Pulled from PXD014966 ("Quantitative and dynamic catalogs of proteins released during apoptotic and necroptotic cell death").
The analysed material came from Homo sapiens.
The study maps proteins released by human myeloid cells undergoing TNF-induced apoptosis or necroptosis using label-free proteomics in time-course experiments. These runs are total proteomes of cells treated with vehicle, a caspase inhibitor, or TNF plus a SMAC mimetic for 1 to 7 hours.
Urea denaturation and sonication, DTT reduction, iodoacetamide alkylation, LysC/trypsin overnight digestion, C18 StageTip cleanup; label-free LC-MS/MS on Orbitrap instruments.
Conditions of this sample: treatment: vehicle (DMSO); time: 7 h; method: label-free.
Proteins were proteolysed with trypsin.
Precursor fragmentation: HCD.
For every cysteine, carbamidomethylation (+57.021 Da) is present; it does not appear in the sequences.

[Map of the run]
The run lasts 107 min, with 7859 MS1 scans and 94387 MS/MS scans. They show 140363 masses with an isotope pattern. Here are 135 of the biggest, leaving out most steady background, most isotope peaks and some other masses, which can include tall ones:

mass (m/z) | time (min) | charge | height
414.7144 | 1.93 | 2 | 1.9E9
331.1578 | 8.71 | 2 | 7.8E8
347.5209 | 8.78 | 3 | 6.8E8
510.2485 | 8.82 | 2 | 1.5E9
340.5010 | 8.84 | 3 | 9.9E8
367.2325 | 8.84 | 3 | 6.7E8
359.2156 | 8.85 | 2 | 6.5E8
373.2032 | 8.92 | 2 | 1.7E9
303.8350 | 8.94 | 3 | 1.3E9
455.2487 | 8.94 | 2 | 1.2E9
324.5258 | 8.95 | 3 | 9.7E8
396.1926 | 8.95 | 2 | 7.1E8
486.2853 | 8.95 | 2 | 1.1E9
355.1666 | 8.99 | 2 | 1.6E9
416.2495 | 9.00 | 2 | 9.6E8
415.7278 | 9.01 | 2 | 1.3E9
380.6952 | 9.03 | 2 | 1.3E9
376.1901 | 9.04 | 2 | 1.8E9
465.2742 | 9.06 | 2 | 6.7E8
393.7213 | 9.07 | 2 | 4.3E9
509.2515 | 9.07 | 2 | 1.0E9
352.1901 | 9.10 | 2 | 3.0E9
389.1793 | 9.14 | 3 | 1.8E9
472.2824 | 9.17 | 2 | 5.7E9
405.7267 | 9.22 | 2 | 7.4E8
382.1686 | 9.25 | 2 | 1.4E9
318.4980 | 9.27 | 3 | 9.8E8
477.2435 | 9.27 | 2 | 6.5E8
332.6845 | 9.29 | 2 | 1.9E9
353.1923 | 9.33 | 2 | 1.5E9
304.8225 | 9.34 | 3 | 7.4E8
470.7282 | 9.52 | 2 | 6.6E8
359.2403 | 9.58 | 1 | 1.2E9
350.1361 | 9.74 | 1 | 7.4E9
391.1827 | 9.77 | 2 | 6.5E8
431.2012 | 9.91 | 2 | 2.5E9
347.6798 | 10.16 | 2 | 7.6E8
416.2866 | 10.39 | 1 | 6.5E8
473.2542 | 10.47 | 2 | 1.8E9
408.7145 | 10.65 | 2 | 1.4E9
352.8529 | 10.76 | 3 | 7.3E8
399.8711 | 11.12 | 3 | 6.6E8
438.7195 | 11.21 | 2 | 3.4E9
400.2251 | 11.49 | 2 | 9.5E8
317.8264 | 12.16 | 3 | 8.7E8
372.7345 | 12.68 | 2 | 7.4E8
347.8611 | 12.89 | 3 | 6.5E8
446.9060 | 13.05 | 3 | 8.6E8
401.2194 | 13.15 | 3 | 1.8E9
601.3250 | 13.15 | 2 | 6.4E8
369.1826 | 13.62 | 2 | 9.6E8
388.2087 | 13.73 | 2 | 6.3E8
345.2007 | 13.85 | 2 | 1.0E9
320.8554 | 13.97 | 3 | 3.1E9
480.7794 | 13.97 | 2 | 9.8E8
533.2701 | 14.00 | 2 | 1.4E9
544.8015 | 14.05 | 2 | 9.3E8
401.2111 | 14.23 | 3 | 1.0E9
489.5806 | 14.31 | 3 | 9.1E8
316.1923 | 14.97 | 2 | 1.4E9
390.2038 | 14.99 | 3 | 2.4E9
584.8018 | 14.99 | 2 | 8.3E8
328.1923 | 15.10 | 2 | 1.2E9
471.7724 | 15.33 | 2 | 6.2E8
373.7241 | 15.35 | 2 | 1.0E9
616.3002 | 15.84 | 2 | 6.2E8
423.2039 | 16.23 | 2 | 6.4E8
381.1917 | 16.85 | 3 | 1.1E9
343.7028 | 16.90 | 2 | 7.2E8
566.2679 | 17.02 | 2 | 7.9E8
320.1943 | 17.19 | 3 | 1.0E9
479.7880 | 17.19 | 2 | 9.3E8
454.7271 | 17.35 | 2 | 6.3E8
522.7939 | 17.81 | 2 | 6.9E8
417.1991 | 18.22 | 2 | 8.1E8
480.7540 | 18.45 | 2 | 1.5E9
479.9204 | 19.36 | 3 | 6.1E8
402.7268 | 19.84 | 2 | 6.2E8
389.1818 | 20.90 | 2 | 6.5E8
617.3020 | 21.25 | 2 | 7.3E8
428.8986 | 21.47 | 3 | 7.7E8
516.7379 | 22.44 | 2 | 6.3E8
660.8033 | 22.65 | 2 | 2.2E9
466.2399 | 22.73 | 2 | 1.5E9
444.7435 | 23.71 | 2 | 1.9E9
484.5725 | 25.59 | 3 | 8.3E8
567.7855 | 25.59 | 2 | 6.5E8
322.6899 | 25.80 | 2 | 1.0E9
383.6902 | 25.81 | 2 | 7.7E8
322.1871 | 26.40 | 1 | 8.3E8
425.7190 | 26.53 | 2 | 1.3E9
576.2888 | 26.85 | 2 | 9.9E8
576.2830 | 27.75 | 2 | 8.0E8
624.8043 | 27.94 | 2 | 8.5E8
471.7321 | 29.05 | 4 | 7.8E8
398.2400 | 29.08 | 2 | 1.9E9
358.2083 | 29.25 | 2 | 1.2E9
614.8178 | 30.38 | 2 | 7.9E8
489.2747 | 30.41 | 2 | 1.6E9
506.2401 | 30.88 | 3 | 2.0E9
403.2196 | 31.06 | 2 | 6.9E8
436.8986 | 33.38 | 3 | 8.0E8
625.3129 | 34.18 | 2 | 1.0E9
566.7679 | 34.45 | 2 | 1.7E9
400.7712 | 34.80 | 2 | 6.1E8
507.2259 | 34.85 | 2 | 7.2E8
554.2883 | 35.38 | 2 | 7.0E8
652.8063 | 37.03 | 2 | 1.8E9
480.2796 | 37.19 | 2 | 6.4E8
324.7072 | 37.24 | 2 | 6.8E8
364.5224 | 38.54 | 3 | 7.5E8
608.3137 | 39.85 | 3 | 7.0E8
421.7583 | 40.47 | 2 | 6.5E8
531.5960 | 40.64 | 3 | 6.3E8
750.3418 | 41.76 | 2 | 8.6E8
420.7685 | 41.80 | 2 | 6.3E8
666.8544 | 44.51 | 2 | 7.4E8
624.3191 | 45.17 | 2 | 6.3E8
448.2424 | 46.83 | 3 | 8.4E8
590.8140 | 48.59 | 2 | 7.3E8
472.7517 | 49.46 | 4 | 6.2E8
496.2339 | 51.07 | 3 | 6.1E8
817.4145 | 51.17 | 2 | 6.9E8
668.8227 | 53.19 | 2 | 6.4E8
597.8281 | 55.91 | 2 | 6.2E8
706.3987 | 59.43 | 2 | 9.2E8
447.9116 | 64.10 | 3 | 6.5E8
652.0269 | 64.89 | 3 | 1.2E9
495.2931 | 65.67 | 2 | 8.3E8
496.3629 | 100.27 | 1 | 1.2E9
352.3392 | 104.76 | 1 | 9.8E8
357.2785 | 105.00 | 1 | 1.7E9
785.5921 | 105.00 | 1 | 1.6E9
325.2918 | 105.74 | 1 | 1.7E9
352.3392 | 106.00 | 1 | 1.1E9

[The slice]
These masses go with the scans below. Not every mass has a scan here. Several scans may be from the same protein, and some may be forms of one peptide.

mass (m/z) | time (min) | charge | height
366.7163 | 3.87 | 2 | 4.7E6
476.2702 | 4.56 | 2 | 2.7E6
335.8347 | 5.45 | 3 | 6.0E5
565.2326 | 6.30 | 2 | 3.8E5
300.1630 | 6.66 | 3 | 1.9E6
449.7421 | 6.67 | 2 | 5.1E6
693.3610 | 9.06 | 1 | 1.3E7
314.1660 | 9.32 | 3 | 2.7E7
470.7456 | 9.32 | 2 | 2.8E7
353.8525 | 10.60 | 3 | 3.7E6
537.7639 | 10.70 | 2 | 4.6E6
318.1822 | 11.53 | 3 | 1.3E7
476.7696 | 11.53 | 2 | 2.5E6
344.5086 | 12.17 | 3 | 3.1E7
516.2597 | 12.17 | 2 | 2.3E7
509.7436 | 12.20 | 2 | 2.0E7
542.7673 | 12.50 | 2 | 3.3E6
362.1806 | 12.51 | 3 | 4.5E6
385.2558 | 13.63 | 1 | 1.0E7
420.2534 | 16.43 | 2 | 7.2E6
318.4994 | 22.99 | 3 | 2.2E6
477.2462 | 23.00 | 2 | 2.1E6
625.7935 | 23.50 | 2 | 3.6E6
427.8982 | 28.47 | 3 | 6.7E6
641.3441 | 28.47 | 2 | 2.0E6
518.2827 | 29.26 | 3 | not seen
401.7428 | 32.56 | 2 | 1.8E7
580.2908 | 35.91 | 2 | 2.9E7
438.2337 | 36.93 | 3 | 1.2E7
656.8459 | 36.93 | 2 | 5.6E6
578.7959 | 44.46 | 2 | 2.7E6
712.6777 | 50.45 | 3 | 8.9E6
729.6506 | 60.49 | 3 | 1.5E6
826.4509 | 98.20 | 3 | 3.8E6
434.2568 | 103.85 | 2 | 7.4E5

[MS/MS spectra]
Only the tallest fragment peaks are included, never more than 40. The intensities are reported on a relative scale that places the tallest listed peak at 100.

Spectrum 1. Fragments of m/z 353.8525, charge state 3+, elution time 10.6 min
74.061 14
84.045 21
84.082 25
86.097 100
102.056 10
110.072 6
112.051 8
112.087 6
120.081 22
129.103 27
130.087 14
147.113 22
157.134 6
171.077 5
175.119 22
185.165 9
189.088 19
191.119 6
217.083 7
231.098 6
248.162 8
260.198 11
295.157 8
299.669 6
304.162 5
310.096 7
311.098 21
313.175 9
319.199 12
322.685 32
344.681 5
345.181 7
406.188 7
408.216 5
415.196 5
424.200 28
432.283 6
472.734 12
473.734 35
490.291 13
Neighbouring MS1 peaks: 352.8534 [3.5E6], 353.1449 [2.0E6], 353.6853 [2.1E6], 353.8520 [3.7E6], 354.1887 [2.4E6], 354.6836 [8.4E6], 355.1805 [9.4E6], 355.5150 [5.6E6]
ID: IVEEERER
Confidence in the match: 98%
Alternative assignments: none found
Fragment annotation:
- y_1, 175.119
- y_2, 304.162
- y_4²⁺, 295.157
- y_6²⁺, 424.200
- y_7²⁺, 473.734
- y_6-H2O²⁺, 415.196
- a_2, 185.165
- Imm-E-H2O, 84.045
- Imm-L/I, 86.097
- Imm-E, 102.056
- Imm-R-NH3, 112.087

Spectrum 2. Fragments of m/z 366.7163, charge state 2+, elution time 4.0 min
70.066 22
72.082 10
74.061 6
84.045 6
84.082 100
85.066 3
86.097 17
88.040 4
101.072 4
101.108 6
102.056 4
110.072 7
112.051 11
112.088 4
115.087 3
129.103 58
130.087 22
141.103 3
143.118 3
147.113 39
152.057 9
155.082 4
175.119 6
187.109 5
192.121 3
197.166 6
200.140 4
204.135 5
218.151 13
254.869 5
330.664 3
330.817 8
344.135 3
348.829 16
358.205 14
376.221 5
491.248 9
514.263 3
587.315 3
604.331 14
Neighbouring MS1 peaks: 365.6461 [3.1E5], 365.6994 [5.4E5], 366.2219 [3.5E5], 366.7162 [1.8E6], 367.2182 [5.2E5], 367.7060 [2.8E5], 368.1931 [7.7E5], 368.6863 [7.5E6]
ID: KLDSAAK
Confidence in the match: 99%
Alternative assignments: none found
Fragment annotation:
- y_1, 147.113
- y_2, 218.151
- y_4, 376.221
- y_5, 491.248
- y_6, 604.331
- y_1-H2O, 129.103
- y_1-NH3, 130.087
- y_2-H2O, 200.140
- a_1, 101.108
- prec-NH3²⁺, 358.205
- Imm-K-NH3, 84.082
- Imm-L/I, 86.097
- Imm-D, 88.040

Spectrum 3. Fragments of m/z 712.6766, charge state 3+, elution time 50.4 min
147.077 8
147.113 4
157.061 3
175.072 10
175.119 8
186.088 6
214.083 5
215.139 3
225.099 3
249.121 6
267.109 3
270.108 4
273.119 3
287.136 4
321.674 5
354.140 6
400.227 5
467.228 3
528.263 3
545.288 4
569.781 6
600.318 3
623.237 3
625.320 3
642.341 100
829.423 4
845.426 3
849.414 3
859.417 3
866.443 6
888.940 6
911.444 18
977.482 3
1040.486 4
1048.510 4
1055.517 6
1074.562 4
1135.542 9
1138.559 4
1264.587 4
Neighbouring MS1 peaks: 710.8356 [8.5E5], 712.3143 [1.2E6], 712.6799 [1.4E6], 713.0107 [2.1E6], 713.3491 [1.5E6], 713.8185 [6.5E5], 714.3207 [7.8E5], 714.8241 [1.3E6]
ID: SSGQSAQLLSHEPGDPPCLR
Confidence in the match: 90%
Alternative assignments: none found
Fragment annotation:
- y_1, 175.119
- y_4, 545.288
- y_5, 642.341
- y_5²⁺, 321.674
- y_8, 911.444
- y_9, 1040.486
- y_11, 1264.587
- y_15²⁺, 845.426
- y_16²⁺, 888.940
- b_2, 175.072
- y_4-NH3, 528.263
- y_5-NH3, 625.320
- b_2-H2O, 157.061
- b_3-H2O, 214.083
- a_2, 147.077
- internal-GQ, 186.088
- internal-SH, 225.099
- internal-HE, 267.109
- internal-PGD, 270.108
- internal-SGQ, 273.119
- internal-QSA, 287.136
- internal-SHE, 354.140
- internal-LSHE, 467.228

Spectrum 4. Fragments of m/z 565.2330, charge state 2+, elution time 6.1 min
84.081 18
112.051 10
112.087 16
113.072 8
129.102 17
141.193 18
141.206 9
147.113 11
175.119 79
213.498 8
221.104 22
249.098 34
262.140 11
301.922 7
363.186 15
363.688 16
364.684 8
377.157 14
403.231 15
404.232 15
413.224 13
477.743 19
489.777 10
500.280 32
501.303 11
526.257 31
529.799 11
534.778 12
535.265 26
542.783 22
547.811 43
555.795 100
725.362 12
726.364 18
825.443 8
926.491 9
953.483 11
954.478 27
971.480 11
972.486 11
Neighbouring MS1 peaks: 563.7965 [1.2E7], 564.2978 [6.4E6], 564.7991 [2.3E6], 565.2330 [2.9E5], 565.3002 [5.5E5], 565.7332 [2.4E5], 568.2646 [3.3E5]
ID: [Gln->pyro-Glu]-QHQNTM[Oxidation]EDK
Confidence in the match: 90%
Alternative assignments: none found
Fragment annotation:
- y_1, 147.113
- y_2, 262.140
- b_2, 249.098
- b_3, 377.157
- y_1-H2O, 129.102
- a_2, 221.104
- Imm-K-NH3, 84.081

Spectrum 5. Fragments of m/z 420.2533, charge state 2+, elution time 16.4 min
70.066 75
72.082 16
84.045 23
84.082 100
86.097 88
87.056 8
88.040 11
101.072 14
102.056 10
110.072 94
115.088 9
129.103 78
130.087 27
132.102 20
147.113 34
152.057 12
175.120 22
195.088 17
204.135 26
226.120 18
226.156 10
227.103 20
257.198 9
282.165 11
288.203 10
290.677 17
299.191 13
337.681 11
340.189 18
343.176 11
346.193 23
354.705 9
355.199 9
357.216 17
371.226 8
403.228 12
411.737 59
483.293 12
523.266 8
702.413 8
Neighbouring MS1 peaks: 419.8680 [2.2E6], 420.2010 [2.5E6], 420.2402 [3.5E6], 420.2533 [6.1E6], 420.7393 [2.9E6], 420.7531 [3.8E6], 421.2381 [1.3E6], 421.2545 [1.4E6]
ID: KKPEPQL
Confidence in the match: 95%
Alternative assignments: none found
Fragment annotation:
- y_1, 132.102
- y_3, 357.216
- b_2, 257.198
- b_4, 483.293
- b_5²⁺, 290.677
- b_6²⁺, 354.705
- y_3-NH3, 340.189
- b_5-NH3²⁺, 282.165
- b_6-NH3²⁺, 346.193
- prec-NH3²⁺, 411.737
- internal-KPE, 355.199
- Imm-P, 70.066
- Imm-E-H2O, 84.045
- Imm-K-NH3, 84.082
- Imm-L/I, 86.097
- Imm-Q, 101.072
- Imm-E, 102.056

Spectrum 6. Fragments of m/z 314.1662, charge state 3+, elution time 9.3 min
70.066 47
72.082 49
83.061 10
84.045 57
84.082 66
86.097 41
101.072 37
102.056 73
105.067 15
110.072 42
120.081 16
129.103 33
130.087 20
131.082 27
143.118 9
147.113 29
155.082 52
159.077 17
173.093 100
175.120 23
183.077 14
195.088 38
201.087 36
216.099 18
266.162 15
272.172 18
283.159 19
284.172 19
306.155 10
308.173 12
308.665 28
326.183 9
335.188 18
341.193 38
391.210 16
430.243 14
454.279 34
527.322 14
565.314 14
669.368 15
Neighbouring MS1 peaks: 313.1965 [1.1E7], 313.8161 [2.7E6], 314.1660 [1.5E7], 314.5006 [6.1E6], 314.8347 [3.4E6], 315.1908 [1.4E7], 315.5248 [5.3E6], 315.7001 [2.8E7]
ID: AEASQLGHK
Confidence in the match: 99%
Alternative assignments: none found
Fragment annotation:
- y_1, 147.113
- y_2, 284.172
- y_3, 341.193
- y_4, 454.279
- y_6, 669.368
- y_6²⁺, 335.188
- b_2, 201.087
- y_1-H2O, 129.103
- y_1-NH3, 130.087
- y_2-H2O, 266.162
- y_5-NH3, 565.314
- y_5-NH3²⁺, 283.159
- y_6-H2O²⁺, 326.183
- b_2-H2O, 183.077
- a_2, 173.093
- internal-LGH, 308.173
- Imm-E-H2O, 84.045
- Imm-K-NH3, 84.082
- Imm-L/I, 86.097
- Imm-Q, 101.072
- Imm-E, 102.056
- Imm-H, 110.072

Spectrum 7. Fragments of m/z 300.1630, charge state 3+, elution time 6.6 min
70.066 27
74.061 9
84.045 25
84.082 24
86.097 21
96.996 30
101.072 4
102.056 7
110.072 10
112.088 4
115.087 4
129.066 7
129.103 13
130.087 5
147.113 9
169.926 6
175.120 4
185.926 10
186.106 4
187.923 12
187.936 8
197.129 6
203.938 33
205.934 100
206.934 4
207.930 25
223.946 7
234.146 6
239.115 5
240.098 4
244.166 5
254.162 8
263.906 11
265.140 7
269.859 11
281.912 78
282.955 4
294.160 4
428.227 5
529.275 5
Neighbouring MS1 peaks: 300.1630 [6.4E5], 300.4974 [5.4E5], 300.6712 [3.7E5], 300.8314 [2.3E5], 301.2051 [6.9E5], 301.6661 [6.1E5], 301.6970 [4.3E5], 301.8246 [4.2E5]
ID: QQLTGHSK
Confidence in the match: 99%
Alternative assignments: none found
Fragment annotation:
- y_1, 147.113
- y_1²⁺, 74.061
- y_2, 234.146
- y_3²⁺, 186.106
- y_4, 428.227
- y_5, 529.275
- y_5²⁺, 265.140
- y_1-H2O, 129.103
- y_1-NH3, 130.087
- b_2-H2O, 239.115
- b_2-NH3, 240.098
- a_1, 101.072
- prec-H2O³⁺, 294.160
- Imm-Q-NH3, 84.045
- Imm-K-NH3, 84.082
- Imm-L/I, 86.097
- Imm-H, 110.072

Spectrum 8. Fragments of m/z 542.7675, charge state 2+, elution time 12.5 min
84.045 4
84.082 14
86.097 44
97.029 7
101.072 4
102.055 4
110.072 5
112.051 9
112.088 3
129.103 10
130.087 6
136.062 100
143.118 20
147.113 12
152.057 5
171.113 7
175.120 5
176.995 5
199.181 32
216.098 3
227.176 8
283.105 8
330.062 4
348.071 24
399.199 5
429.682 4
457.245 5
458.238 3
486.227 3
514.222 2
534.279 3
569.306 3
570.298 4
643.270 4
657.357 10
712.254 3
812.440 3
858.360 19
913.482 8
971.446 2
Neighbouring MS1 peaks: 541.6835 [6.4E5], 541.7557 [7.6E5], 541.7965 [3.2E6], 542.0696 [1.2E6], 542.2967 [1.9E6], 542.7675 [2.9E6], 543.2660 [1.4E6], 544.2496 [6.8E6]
ID: LLSQEDHDK
Confidence in the match: 99%
Alternative assignments: none found
Fragment annotation:
- y_1, 147.113
- y_3, 399.199
- y_4, 514.222
- y_5, 643.270
- y_7, 858.360
- y_7²⁺, 429.682
- y_8, 971.446
- y_8²⁺, 486.227
- b_2, 227.176
- y_1-H2O, 129.103
- y_1-NH3, 130.087
- a_2, 199.181
- Imm-E-H2O, 84.045
- Imm-K-NH3, 84.082
- Imm-L/I, 86.097
- Imm-Q, 101.072
- Imm-E, 102.055
- Imm-H, 110.072

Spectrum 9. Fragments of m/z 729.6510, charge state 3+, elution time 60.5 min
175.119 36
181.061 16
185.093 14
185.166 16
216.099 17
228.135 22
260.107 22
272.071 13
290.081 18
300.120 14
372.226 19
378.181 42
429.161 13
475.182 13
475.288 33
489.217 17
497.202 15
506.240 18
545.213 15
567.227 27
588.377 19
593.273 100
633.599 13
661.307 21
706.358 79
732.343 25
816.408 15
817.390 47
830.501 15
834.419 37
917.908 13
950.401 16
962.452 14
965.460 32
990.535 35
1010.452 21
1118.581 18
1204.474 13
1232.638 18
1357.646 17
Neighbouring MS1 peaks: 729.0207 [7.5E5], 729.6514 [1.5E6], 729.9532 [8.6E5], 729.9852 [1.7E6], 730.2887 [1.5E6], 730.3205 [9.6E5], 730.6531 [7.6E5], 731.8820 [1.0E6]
ID: ASVPTIQDQASAMQLSQCAK and an iron(III) ion in place of three protons (+52.911 Da), position not fixed by the fragments
Confidence in the match: 40%
Alternative assignments: none found
Fragment annotation:
- y_3, 378.181
- y_4, 506.240
- y_5, 593.273
- y_6, 706.358
- y_7, 834.419
- y_8, 965.460
- y_4-NH3, 489.217
- y_7-H2O, 816.408
- y_7-NH3, 817.390
- b_12-H2O, 1204.474
- internal-SQ, 216.099
- internal-MQ, 260.107

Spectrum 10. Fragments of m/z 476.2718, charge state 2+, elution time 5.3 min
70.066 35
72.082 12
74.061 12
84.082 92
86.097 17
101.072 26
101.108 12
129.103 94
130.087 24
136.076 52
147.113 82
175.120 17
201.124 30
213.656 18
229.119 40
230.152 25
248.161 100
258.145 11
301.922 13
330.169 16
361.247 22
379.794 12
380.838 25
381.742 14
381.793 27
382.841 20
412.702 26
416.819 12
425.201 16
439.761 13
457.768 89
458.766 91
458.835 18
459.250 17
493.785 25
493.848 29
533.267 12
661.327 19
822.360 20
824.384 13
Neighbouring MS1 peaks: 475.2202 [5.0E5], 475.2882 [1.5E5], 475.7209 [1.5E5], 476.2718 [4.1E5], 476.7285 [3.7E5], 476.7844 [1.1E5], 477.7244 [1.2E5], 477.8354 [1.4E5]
ID: unidentified

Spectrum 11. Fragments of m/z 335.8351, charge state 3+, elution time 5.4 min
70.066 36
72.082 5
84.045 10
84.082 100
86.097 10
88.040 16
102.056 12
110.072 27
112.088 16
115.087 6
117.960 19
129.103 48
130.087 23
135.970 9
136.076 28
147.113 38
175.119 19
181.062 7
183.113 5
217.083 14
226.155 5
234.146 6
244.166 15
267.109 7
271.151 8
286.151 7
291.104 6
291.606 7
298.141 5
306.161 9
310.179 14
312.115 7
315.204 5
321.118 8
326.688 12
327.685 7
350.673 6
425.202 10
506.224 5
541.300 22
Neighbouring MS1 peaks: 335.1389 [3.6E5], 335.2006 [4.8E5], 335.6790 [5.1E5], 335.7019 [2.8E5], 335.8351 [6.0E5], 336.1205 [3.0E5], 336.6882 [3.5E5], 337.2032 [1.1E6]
ID: RREEEMR
Confidence in the match: 85%
Alternative assignments: EREREMR, probability 5%
Fragment annotation under the best match:
- y_1, 175.119
- y_2, 306.161
- y_6²⁺, 425.202
- b_4²⁺, 286.151
- b_5²⁺, 350.673
- Imm-E-H2O, 84.045
- Imm-E, 102.056
- Imm-R-NH3, 112.088

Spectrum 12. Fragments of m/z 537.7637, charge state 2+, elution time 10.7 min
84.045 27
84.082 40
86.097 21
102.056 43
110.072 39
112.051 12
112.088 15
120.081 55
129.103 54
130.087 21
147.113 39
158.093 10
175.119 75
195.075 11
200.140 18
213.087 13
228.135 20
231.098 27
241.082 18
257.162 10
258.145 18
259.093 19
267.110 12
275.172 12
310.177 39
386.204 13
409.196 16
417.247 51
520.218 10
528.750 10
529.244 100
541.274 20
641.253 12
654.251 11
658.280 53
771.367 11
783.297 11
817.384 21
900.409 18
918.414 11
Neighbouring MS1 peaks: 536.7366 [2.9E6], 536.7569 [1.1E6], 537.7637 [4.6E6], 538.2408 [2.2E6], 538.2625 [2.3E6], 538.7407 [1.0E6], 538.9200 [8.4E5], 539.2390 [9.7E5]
ID: REEQDLER
Confidence in the match: 95%
Alternative assignments: none found
Fragment annotation:
- y_1, 175.119
- y_3, 417.247
- y_7, 918.414
- b_5, 658.280
- b_6, 771.367
- b_7, 900.409
- y_1-NH3, 158.093
- b_5-NH3, 641.253
- Imm-E-H2O, 84.045
- Imm-L/I, 86.097
- Imm-E, 102.056
- Imm-R-NH3, 112.088

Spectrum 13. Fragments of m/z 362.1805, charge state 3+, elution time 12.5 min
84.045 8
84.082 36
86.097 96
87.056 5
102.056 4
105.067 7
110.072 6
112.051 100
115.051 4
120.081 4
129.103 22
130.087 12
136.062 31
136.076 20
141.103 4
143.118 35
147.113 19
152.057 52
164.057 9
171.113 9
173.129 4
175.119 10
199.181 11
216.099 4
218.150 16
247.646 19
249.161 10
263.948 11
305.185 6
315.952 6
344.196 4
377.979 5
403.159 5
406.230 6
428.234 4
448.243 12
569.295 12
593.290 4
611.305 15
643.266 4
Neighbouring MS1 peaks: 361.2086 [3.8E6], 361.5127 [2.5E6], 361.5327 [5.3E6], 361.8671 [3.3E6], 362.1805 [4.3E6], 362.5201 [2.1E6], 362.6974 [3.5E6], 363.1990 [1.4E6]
ID: LLSQEDHDK
Confidence in the match: 90%
Alternative assignments: none found
Fragment annotation:
- y_1, 147.113
- y_5, 643.266
- y_1-H2O, 129.103
- y_1-NH3, 130.087
- a_2, 199.181
- Imm-E-H2O, 84.045
- Imm-K-NH3, 84.082
- Imm-L/I, 86.097
- Imm-E, 102.056
- Imm-H, 110.072

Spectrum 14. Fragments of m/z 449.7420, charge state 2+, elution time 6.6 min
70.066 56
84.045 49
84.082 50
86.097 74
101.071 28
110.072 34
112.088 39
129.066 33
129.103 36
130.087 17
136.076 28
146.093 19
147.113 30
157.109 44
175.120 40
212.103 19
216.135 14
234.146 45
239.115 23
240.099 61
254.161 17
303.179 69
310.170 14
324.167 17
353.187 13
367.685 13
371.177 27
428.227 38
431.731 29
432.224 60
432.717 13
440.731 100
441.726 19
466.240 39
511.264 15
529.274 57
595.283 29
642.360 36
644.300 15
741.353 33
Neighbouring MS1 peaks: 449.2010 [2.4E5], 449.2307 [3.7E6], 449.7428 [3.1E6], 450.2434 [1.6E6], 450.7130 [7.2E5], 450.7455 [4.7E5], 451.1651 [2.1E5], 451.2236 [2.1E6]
The same neutral mass as scan 7, in a different charge state and at about the same time. Shared peaks include scan 7's y_1, y_2, y_4 and y_5.
ID: QQLTGHSK
Confidence in the match: 99%
Alternative assignments: none found
Fragment annotation:
- y_1, 147.113
- y_2, 234.146
- y_4, 428.227
- y_5, 529.274
- y_6, 642.360
- y_1-H2O, 129.103
- y_1-NH3, 130.087
- y_2-H2O, 216.135
- y_5-H2O, 511.264
- b_2-H2O, 239.115
- b_2-NH3, 240.099
- b_3-NH3, 353.187
- b_6-H2O²⁺, 324.167
- b_7-H2O²⁺, 367.685
- a_1, 101.071
- Imm-Q-NH3, 84.045
- Imm-K-NH3, 84.082
- Imm-L/I, 86.097
- Imm-H, 110.072
Probable second peptide in the scan: RPPDEQR (2+, m/z 449.23): y_1 175.120, b_2 254.161, y_2 303.179, y_3 432.224, b_4 466.240, b_5 595.283, y_5 644.300, y_6 741.353

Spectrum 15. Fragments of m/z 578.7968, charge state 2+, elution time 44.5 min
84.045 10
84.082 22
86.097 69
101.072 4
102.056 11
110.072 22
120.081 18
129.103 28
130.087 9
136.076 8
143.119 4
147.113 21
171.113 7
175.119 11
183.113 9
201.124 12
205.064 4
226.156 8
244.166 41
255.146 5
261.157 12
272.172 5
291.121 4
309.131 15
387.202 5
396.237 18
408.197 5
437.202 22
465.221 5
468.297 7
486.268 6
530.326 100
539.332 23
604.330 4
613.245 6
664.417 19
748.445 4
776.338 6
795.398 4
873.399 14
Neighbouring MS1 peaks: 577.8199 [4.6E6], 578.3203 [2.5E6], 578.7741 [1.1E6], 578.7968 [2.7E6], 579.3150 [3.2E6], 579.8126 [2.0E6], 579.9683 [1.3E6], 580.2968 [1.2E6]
ID: LGLPGDEVDNK
Confidence in the match: 99%
Alternative assignments: none found
Fragment annotation:
- y_1, 147.113
- y_2, 261.157
- y_7, 776.338
- y_8, 873.399
- y_8²⁺, 437.202
- b_2, 171.113
- y_1-H2O, 129.103
- y_1-NH3, 130.087
- a_2, 143.119
- internal-PGDEVD, 613.245
- Imm-E-H2O, 84.045
- Imm-K-NH3, 84.082
- Imm-L/I, 86.097
- Imm-E, 102.056

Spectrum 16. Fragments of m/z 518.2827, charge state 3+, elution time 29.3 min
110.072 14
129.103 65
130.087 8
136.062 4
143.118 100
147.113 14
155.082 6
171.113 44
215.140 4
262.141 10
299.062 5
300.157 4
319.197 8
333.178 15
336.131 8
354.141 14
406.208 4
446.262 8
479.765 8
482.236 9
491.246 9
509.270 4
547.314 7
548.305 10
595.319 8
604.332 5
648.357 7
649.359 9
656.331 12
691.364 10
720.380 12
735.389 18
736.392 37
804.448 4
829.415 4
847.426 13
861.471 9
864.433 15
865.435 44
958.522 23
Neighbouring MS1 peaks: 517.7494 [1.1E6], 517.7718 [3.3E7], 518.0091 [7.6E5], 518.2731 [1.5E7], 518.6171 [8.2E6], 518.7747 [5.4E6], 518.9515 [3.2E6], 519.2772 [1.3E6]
ID: IKSEHPGLSIGDTAK
Confidence in the match: 99%
Alternative assignments: none found
Fragment annotation:
- y_1, 147.113
- y_3, 319.197
- y_5, 491.246
- y_6, 604.332
- y_7, 691.364
- y_8, 804.448
- y_9, 861.471
- y_10, 958.522
- y_10²⁺, 479.765
- y_13²⁺, 656.331
- y_14²⁺, 720.380
- b_5, 595.319
- y_1-H2O, 129.103
- y_1-NH3, 130.087
- internal-SEH-H2O, 336.131
- internal-SEH, 354.141
- internal-KSEH, 482.236
- Imm-H, 110.072
Probable second peptide in the scan: GLESTTLADK (2+, m/z 517.77): b_2 171.113, y_2 262.141, b_3 300.157, y_3 333.178, y_4 446.262, y_5 547.314, y_6 648.357, y_7 735.389, y_8 864.433

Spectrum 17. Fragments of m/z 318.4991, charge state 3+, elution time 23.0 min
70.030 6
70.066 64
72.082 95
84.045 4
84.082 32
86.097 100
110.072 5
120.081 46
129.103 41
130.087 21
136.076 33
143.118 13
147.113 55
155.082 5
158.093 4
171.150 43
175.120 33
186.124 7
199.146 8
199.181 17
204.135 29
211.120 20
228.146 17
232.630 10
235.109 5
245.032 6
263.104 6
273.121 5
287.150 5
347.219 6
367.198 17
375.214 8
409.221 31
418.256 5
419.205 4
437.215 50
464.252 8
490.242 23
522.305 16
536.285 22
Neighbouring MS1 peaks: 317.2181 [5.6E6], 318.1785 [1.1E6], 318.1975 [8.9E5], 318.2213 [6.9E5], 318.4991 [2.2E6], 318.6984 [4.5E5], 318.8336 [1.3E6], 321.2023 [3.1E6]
ID: ARFDPYGK
Confidence in the match: 99%
Alternative assignments: none found
Fragment annotation:
- y_1, 147.113
- y_2, 204.135
- y_3, 367.198
- y_4, 464.252
- y_4²⁺, 232.630
- b_2, 228.146
- b_3, 375.214
- b_4, 490.242
- y_1-H2O, 129.103
- y_1-NH3, 130.087
- y_2-H2O, 186.124
- b_2-NH3, 211.120
- a_3, 347.219
- internal-RFD, 419.205
- Imm-P, 70.066
- Imm-K-NH3, 84.082
- Imm-F, 120.081
- Imm-Y, 136.076

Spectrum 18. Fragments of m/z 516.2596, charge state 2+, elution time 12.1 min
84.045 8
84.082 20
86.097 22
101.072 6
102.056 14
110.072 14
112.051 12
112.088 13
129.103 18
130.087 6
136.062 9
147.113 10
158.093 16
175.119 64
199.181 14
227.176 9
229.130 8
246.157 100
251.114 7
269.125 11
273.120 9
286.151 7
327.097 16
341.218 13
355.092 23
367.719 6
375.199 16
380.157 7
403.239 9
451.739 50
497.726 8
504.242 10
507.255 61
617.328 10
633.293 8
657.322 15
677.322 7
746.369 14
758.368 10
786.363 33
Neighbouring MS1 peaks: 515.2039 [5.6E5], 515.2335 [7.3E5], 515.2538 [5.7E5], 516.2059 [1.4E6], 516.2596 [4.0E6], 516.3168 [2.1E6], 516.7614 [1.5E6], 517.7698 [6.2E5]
ID: ERELEEAR
Confidence in the match: 99%
Alternative assignments: none found
Fragment annotation:
- y_1, 175.119
- y_2, 246.157
- y_3, 375.199
- y_4, 504.242
- y_5, 617.328
- y_6, 746.369
- y_7²⁺, 451.739
- b_2, 286.151
- b_5, 657.322
- b_6, 786.363
- y_1-NH3, 158.093
- y_2-NH3, 229.130
- b_2-NH3, 269.125
- a_1, 102.056
- a_6, 758.368
- prec-H2O²⁺, 507.255
- Imm-E-H2O, 84.045
- Imm-L/I, 86.097
- Imm-R-NH3, 112.088

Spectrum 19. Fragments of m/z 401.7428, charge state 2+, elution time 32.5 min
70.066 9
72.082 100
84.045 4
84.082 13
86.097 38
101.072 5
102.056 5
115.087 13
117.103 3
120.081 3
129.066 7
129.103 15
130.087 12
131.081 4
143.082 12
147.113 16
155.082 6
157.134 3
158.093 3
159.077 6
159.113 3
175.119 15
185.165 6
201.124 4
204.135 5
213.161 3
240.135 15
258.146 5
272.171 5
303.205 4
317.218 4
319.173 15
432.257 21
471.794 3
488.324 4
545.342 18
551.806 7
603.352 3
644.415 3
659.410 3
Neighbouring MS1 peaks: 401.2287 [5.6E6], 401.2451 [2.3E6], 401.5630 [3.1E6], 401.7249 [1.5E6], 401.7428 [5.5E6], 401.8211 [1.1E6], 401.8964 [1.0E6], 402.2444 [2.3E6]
ID: ASVLLGSR
Confidence in the match: 99%
Alternative assignments: none found
Fragment annotation:
- y_1, 175.119
- y_3, 319.173
- y_4, 432.257
- y_5, 545.342
- y_6, 644.415
- b_2, 159.077
- b_3, 258.146
- y_1-NH3, 158.093
- b_3-H2O, 240.135
- a_2, 131.081
- internal-VL-CO, 185.165
- internal-VL, 213.161
- Imm-V, 72.082
- Imm-L/I, 86.097

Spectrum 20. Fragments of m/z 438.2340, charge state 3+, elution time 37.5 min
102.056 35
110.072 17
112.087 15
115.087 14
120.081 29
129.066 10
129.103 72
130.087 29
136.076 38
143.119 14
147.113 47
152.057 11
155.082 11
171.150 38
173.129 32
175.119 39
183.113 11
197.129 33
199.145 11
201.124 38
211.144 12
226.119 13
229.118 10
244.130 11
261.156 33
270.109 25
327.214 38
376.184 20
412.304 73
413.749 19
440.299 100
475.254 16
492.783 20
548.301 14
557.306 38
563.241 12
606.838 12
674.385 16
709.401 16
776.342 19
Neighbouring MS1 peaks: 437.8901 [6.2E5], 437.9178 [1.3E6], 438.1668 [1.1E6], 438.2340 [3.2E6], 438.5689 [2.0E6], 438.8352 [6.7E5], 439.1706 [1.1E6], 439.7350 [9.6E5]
Relative to scan 15, this peptide measures about 156.10 Da heavier. The peaks in common include scan 15's y_1, y_2 and y_7. Shifted by that mass: scan 15's b_2 to 327.214 (b_3 here).
ID: RLGLPGDEVDNK
Confidence in the match: 99%
Alternative assignments: none found
Fragment annotation:
- y_1, 147.113
- y_2, 261.156
- y_3, 376.184
- y_4, 475.254
- y_7, 776.342
- b_3, 327.214
- b_4, 440.299
- b_7, 709.401
- y_1-H2O, 129.103
- y_1-NH3, 130.087
- y_2-NH3, 244.130
- a_4, 412.304
- internal-PGD, 270.109
- Imm-E, 102.056
- Imm-R-NH3, 112.087

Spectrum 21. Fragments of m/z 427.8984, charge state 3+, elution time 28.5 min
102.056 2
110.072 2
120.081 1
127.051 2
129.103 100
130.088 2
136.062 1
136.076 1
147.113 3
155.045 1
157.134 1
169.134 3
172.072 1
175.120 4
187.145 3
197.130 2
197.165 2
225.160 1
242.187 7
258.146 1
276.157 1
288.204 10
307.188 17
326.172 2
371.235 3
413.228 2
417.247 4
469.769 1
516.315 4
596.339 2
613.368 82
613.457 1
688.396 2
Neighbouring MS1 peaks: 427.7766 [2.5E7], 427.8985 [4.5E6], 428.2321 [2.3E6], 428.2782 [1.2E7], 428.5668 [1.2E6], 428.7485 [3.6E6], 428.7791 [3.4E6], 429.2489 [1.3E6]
ID: GNTALHEAVIEK
Confidence in the match: 90%
Alternative assignments: none found
Fragment annotation:
- y_1, 147.113
- y_2, 276.157
- y_6, 688.396
- y_7²⁺, 413.228
- y_8²⁺, 469.769
- b_2, 172.072
- y_1-H2O, 129.103
- y_1-NH3, 130.088
- y_2-H2O, 258.146
- b_2-NH3, 155.045
- Imm-E, 102.056
- Imm-H, 110.072

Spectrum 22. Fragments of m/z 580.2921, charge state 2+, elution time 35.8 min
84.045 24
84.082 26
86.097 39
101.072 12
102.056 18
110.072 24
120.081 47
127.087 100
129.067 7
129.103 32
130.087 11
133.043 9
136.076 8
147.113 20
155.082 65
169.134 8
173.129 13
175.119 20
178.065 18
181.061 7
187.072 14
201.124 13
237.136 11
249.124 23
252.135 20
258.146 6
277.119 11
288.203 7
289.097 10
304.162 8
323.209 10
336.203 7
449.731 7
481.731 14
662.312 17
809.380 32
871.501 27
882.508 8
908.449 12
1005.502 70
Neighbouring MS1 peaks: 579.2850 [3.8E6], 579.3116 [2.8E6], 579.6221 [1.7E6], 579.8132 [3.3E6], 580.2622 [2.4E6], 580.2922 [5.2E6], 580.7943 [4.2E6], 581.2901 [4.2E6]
ID: GPPVFTQEER
Confidence in the match: 99%
Alternative assignments: none found
Fragment annotation:
- y_1, 175.119
- y_2, 304.162
- y_5, 662.312
- y_6, 809.380
- y_7, 908.449
- y_8, 1005.502
- b_2, 155.082
- b_3, 252.135
- a_2, 127.087
- internal-FT, 249.124
- Imm-E-H2O, 84.045
- Imm-Q, 101.072
- Imm-E, 102.056
- Imm-F, 120.081

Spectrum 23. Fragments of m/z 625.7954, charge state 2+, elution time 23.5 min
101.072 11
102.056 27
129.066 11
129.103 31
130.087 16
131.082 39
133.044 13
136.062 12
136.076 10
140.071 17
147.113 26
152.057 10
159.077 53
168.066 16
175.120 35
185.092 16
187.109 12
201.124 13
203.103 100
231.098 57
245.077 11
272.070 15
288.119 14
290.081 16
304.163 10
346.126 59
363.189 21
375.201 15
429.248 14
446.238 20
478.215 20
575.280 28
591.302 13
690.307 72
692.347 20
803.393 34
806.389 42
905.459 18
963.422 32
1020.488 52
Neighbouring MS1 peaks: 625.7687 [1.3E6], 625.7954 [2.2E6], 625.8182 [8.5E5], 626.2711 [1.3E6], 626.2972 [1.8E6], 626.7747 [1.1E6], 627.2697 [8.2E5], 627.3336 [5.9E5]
ID: TEDVNTLDSEK
Confidence in the match: 90%
Alternative assignments: none found
Fragment annotation:
- y_1, 147.113
- y_3, 363.189
- y_4, 478.215
- y_5, 591.302
- y_6, 692.347
- y_7, 806.389
- y_8, 905.459
- y_9, 1020.488
- b_2, 231.098
- b_3, 346.126
- y_1-H2O, 129.103
- y_1-NH3, 130.087
- a_2, 203.103
- internal-ED, 245.077
- Imm-E, 102.056
Probable second peptide in the scan: SAECIDEAAER (2+, m/z 625.77): b_2 159.077, y_1 175.120, b_3 288.119, y_2 304.163, y_3 375.201, y_4 446.238, y_5 575.280, y_6 690.307, y_7 803.393, y_8 963.422

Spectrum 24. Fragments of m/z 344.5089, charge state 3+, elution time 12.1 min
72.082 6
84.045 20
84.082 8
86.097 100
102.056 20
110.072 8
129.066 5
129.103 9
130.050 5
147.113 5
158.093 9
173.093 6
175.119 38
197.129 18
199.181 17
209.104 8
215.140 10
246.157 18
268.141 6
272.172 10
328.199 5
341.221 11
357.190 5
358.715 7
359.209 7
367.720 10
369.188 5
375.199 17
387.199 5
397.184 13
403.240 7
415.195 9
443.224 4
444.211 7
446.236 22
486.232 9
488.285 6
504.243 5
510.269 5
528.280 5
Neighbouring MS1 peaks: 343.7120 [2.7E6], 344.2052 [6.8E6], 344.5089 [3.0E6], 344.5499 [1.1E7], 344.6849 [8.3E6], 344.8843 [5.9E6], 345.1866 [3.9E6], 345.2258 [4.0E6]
Same neutral mass as scan 18, in a different charge state and at about the same time. Shared peaks include scan 18's y_1, y_2, y_3 and y_4.
ID: ERELEEAR
Confidence in the match: 99%
Alternative assignments: none found
Fragment annotation:
- y_1, 175.119
- y_2, 246.157
- y_3, 375.199
- y_4, 504.243
- b_3, 415.195
- b_4, 528.280
- y_1-NH3, 158.093
- y_3-H2O, 357.190
- y_4-H2O, 486.232
- y_7-NH3²⁺, 443.224
- b_2-H2O, 268.141
- b_3-H2O, 397.184
- b_4-H2O, 510.269
- a_1, 102.056
- a_3, 387.199
- Imm-E-H2O, 84.045
- Imm-L/I, 86.097

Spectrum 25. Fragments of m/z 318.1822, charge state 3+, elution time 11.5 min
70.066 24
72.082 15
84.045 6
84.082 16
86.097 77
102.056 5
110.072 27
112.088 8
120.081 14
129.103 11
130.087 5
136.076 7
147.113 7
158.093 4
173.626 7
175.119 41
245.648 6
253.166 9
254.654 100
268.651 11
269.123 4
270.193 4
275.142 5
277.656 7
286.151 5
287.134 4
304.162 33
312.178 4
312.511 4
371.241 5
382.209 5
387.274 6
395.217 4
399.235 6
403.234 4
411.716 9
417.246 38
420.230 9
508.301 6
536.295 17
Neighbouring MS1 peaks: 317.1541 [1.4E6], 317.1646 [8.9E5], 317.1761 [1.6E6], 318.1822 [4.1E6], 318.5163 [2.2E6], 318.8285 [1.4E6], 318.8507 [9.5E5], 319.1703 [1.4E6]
ID: LREHLER
Confidence in the match: 99%
Alternative assignments: none found
Fragment annotation:
- y_1, 175.119
- y_2, 304.162
- y_3, 417.246
- y_4²⁺, 277.656
- y_6²⁺, 420.230
- b_2, 270.193
- b_3, 399.235
- b_4, 536.295
- b_4²⁺, 268.651
- y_1-NH3, 158.093
- y_2-H2O, 286.151
- y_2-NH3, 287.134
- y_6-NH3²⁺, 411.716
- b_2-NH3, 253.166
- b_3-NH3, 382.209
- a_3, 371.241
- a_4, 508.301
- prec-H2O³⁺, 312.178
- prec-NH3³⁺, 312.511
- Imm-E-H2O, 84.045
- Imm-L/I, 86.097
- Imm-E, 102.056
- Imm-H, 110.072
- Imm-R-NH3, 112.088

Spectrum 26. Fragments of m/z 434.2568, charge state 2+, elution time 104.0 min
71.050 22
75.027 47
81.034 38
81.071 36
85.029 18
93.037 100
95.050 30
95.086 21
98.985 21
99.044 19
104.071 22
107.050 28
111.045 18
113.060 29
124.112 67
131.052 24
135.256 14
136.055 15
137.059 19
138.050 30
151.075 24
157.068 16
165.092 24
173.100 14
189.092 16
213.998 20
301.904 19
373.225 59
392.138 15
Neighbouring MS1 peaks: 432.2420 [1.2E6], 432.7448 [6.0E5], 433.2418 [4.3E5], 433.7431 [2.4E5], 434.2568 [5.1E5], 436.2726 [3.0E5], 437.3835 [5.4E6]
ID: GVPIQTPR
Confidence in the match: 60%
Alternative assignments: none found
Fragment annotation:
- y_3, 373.225

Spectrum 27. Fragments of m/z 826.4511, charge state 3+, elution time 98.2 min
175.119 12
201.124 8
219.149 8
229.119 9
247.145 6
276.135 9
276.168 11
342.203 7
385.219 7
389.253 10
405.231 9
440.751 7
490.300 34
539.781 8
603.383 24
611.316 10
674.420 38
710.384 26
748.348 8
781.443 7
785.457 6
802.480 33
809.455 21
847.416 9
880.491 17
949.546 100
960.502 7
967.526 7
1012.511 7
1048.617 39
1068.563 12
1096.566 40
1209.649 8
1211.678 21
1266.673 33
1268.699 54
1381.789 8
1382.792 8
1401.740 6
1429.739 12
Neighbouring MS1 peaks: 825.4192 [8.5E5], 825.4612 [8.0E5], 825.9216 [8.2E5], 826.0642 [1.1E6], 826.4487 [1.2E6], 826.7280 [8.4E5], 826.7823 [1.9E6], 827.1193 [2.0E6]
ID: LRDPEVVASELGYVFQAITLTR
Confidence in the match: 99%
Alternative assignments: none found
Fragment annotation:
- y_1, 175.119
- y_2, 276.168
- y_3, 389.253
- y_4, 490.300
- y_5, 603.383
- y_6, 674.420
- y_7, 802.480
- y_8, 949.546
- y_9, 1048.617
- y_10, 1211.678
- y_11, 1268.699
- y_12, 1381.789
- b_3, 385.219
- b_5, 611.316
- b_6, 710.384
- b_7, 809.455
- b_7²⁺, 405.231
- b_8, 880.491
- b_8²⁺, 440.751
- b_9, 967.526
- b_10, 1096.566
- b_11, 1209.649
- b_12, 1266.673
- b_13, 1429.739
- y_7-NH3, 785.457
- b_10-H2O²⁺, 539.781
- a_13, 1401.740
- internal-EV-CO, 201.124
- internal-VF-CO, 219.149
- internal-EV, 229.119
- internal-VF, 247.145
- internal-FQ, 276.135
- y_12+i, 1382.792

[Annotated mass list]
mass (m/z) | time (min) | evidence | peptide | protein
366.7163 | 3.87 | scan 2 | KLDSAAK | DCTN1
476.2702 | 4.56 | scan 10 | no label | -
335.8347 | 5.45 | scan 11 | RREEEMR | NONO
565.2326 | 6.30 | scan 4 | [Gln->pyro-Glu]-QHQNTM[Oxidation]EDK | PRKDC
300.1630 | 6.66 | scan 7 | QQLTGHSK | TLN1
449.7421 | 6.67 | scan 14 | QQLTGHSK | TLN1
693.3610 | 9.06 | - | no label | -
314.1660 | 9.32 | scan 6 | AEASQLGHK | TLN1
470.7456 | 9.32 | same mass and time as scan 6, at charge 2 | AEASQLGHK | TLN1
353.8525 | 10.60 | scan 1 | IVEEERER | CCDC137
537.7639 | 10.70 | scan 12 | REEQDLER | UROD
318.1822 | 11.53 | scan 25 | LREHLER | FCGRT (or a close relative)
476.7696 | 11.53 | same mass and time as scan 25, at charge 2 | LREHLER | FCGRT (or a close relative)
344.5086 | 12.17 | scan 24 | ERELEEAR | TLN1 (or a close relative)
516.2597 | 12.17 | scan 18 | ERELEEAR | TLN1 (or a close relative)
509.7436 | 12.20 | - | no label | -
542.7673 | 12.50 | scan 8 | LLSQEDHDK | ANKRD27
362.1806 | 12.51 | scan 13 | LLSQEDHDK | ANKRD27
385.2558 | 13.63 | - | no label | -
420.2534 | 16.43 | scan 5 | KKPEPQL | CCDC137
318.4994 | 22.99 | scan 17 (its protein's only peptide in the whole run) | ARFDPYGK | CRIPT (rests on one peptide)
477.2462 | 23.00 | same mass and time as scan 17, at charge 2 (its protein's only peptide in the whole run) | ARFDPYGK | CRIPT (rests on one peptide)
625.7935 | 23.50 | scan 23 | TEDVNTLDSEK | ANKRD44
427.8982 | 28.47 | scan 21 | GNTALHEAVIEK | ANKRD27
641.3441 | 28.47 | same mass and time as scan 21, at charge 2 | GNTALHEAVIEK | ANKRD27
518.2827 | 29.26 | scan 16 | IKSEHPGLSIGDTAK | HMGB2
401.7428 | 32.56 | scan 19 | ASVLLGSR | NUP93
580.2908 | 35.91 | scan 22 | GPPVFTQEER | PCYT2
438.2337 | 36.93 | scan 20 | RLGLPGDEVDNK | PRKDC
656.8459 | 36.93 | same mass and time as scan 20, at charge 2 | RLGLPGDEVDNK | PRKDC
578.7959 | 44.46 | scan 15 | LGLPGDEVDNK | PRKDC
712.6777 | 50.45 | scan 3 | SSGQSAQLLSHEPGDPPCLR | NUP93
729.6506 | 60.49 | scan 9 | ASVPTIQDQASAMQLSQCAK and an iron(III) ion in place of three protons (+52.911 Da), position not fixed by the fragments (only a guess) | TLN1, if the peptide is right
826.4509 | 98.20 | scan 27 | LRDPEVVASELGYVFQAITLTR | UROD
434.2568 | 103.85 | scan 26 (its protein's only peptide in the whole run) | GVPIQTPR (uncertain) | ANKRD13C-DT, if the peptide is right (rests on one peptide)

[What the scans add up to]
- Scans 1 and 5: 2 peptides of Coiled-coil domain-containing protein 137 (CCDC137, Q6PK04). These scans cover residues 250-257 and 283-289 of its 289 residues.
- Scans 3 and 19: 2 peptides of Nuclear pore complex protein Nup93 (NUP93, Q8N1F7). These scans cover residues 60-67 and 505-524 of its 819 residues.
- Scans 4, 15 and 20: 3 peptides of DNA-dependent protein kinase catalytic subunit (PRKDC, P78527). These scans cover residues 2351-2359 and 2704-2715 of its 4128 residues.
- Scans 6, 7, 14, 18 and 24: 3 peptides of Talin-1 (TLN1, Q9Y490). These scans cover residues 1722-1730, 2267-2274 and 2512-2519 of its 2541 residues. 1 of the peptides could also come from a close relative. Scan 9 may belong here too.
- Scans 8, 13 and 21: 2 peptides of Ankyrin repeat domain-containing protein 27 (ANKRD27, Q96NW4). These scans cover residues 416-424 and 843-854 of its 1050 residues.
- Scans 12 and 27: 2 peptides of Uroporphyrinogen decarboxylase (UROD, P06132). These scans cover residues 113-142 of its 367 residues.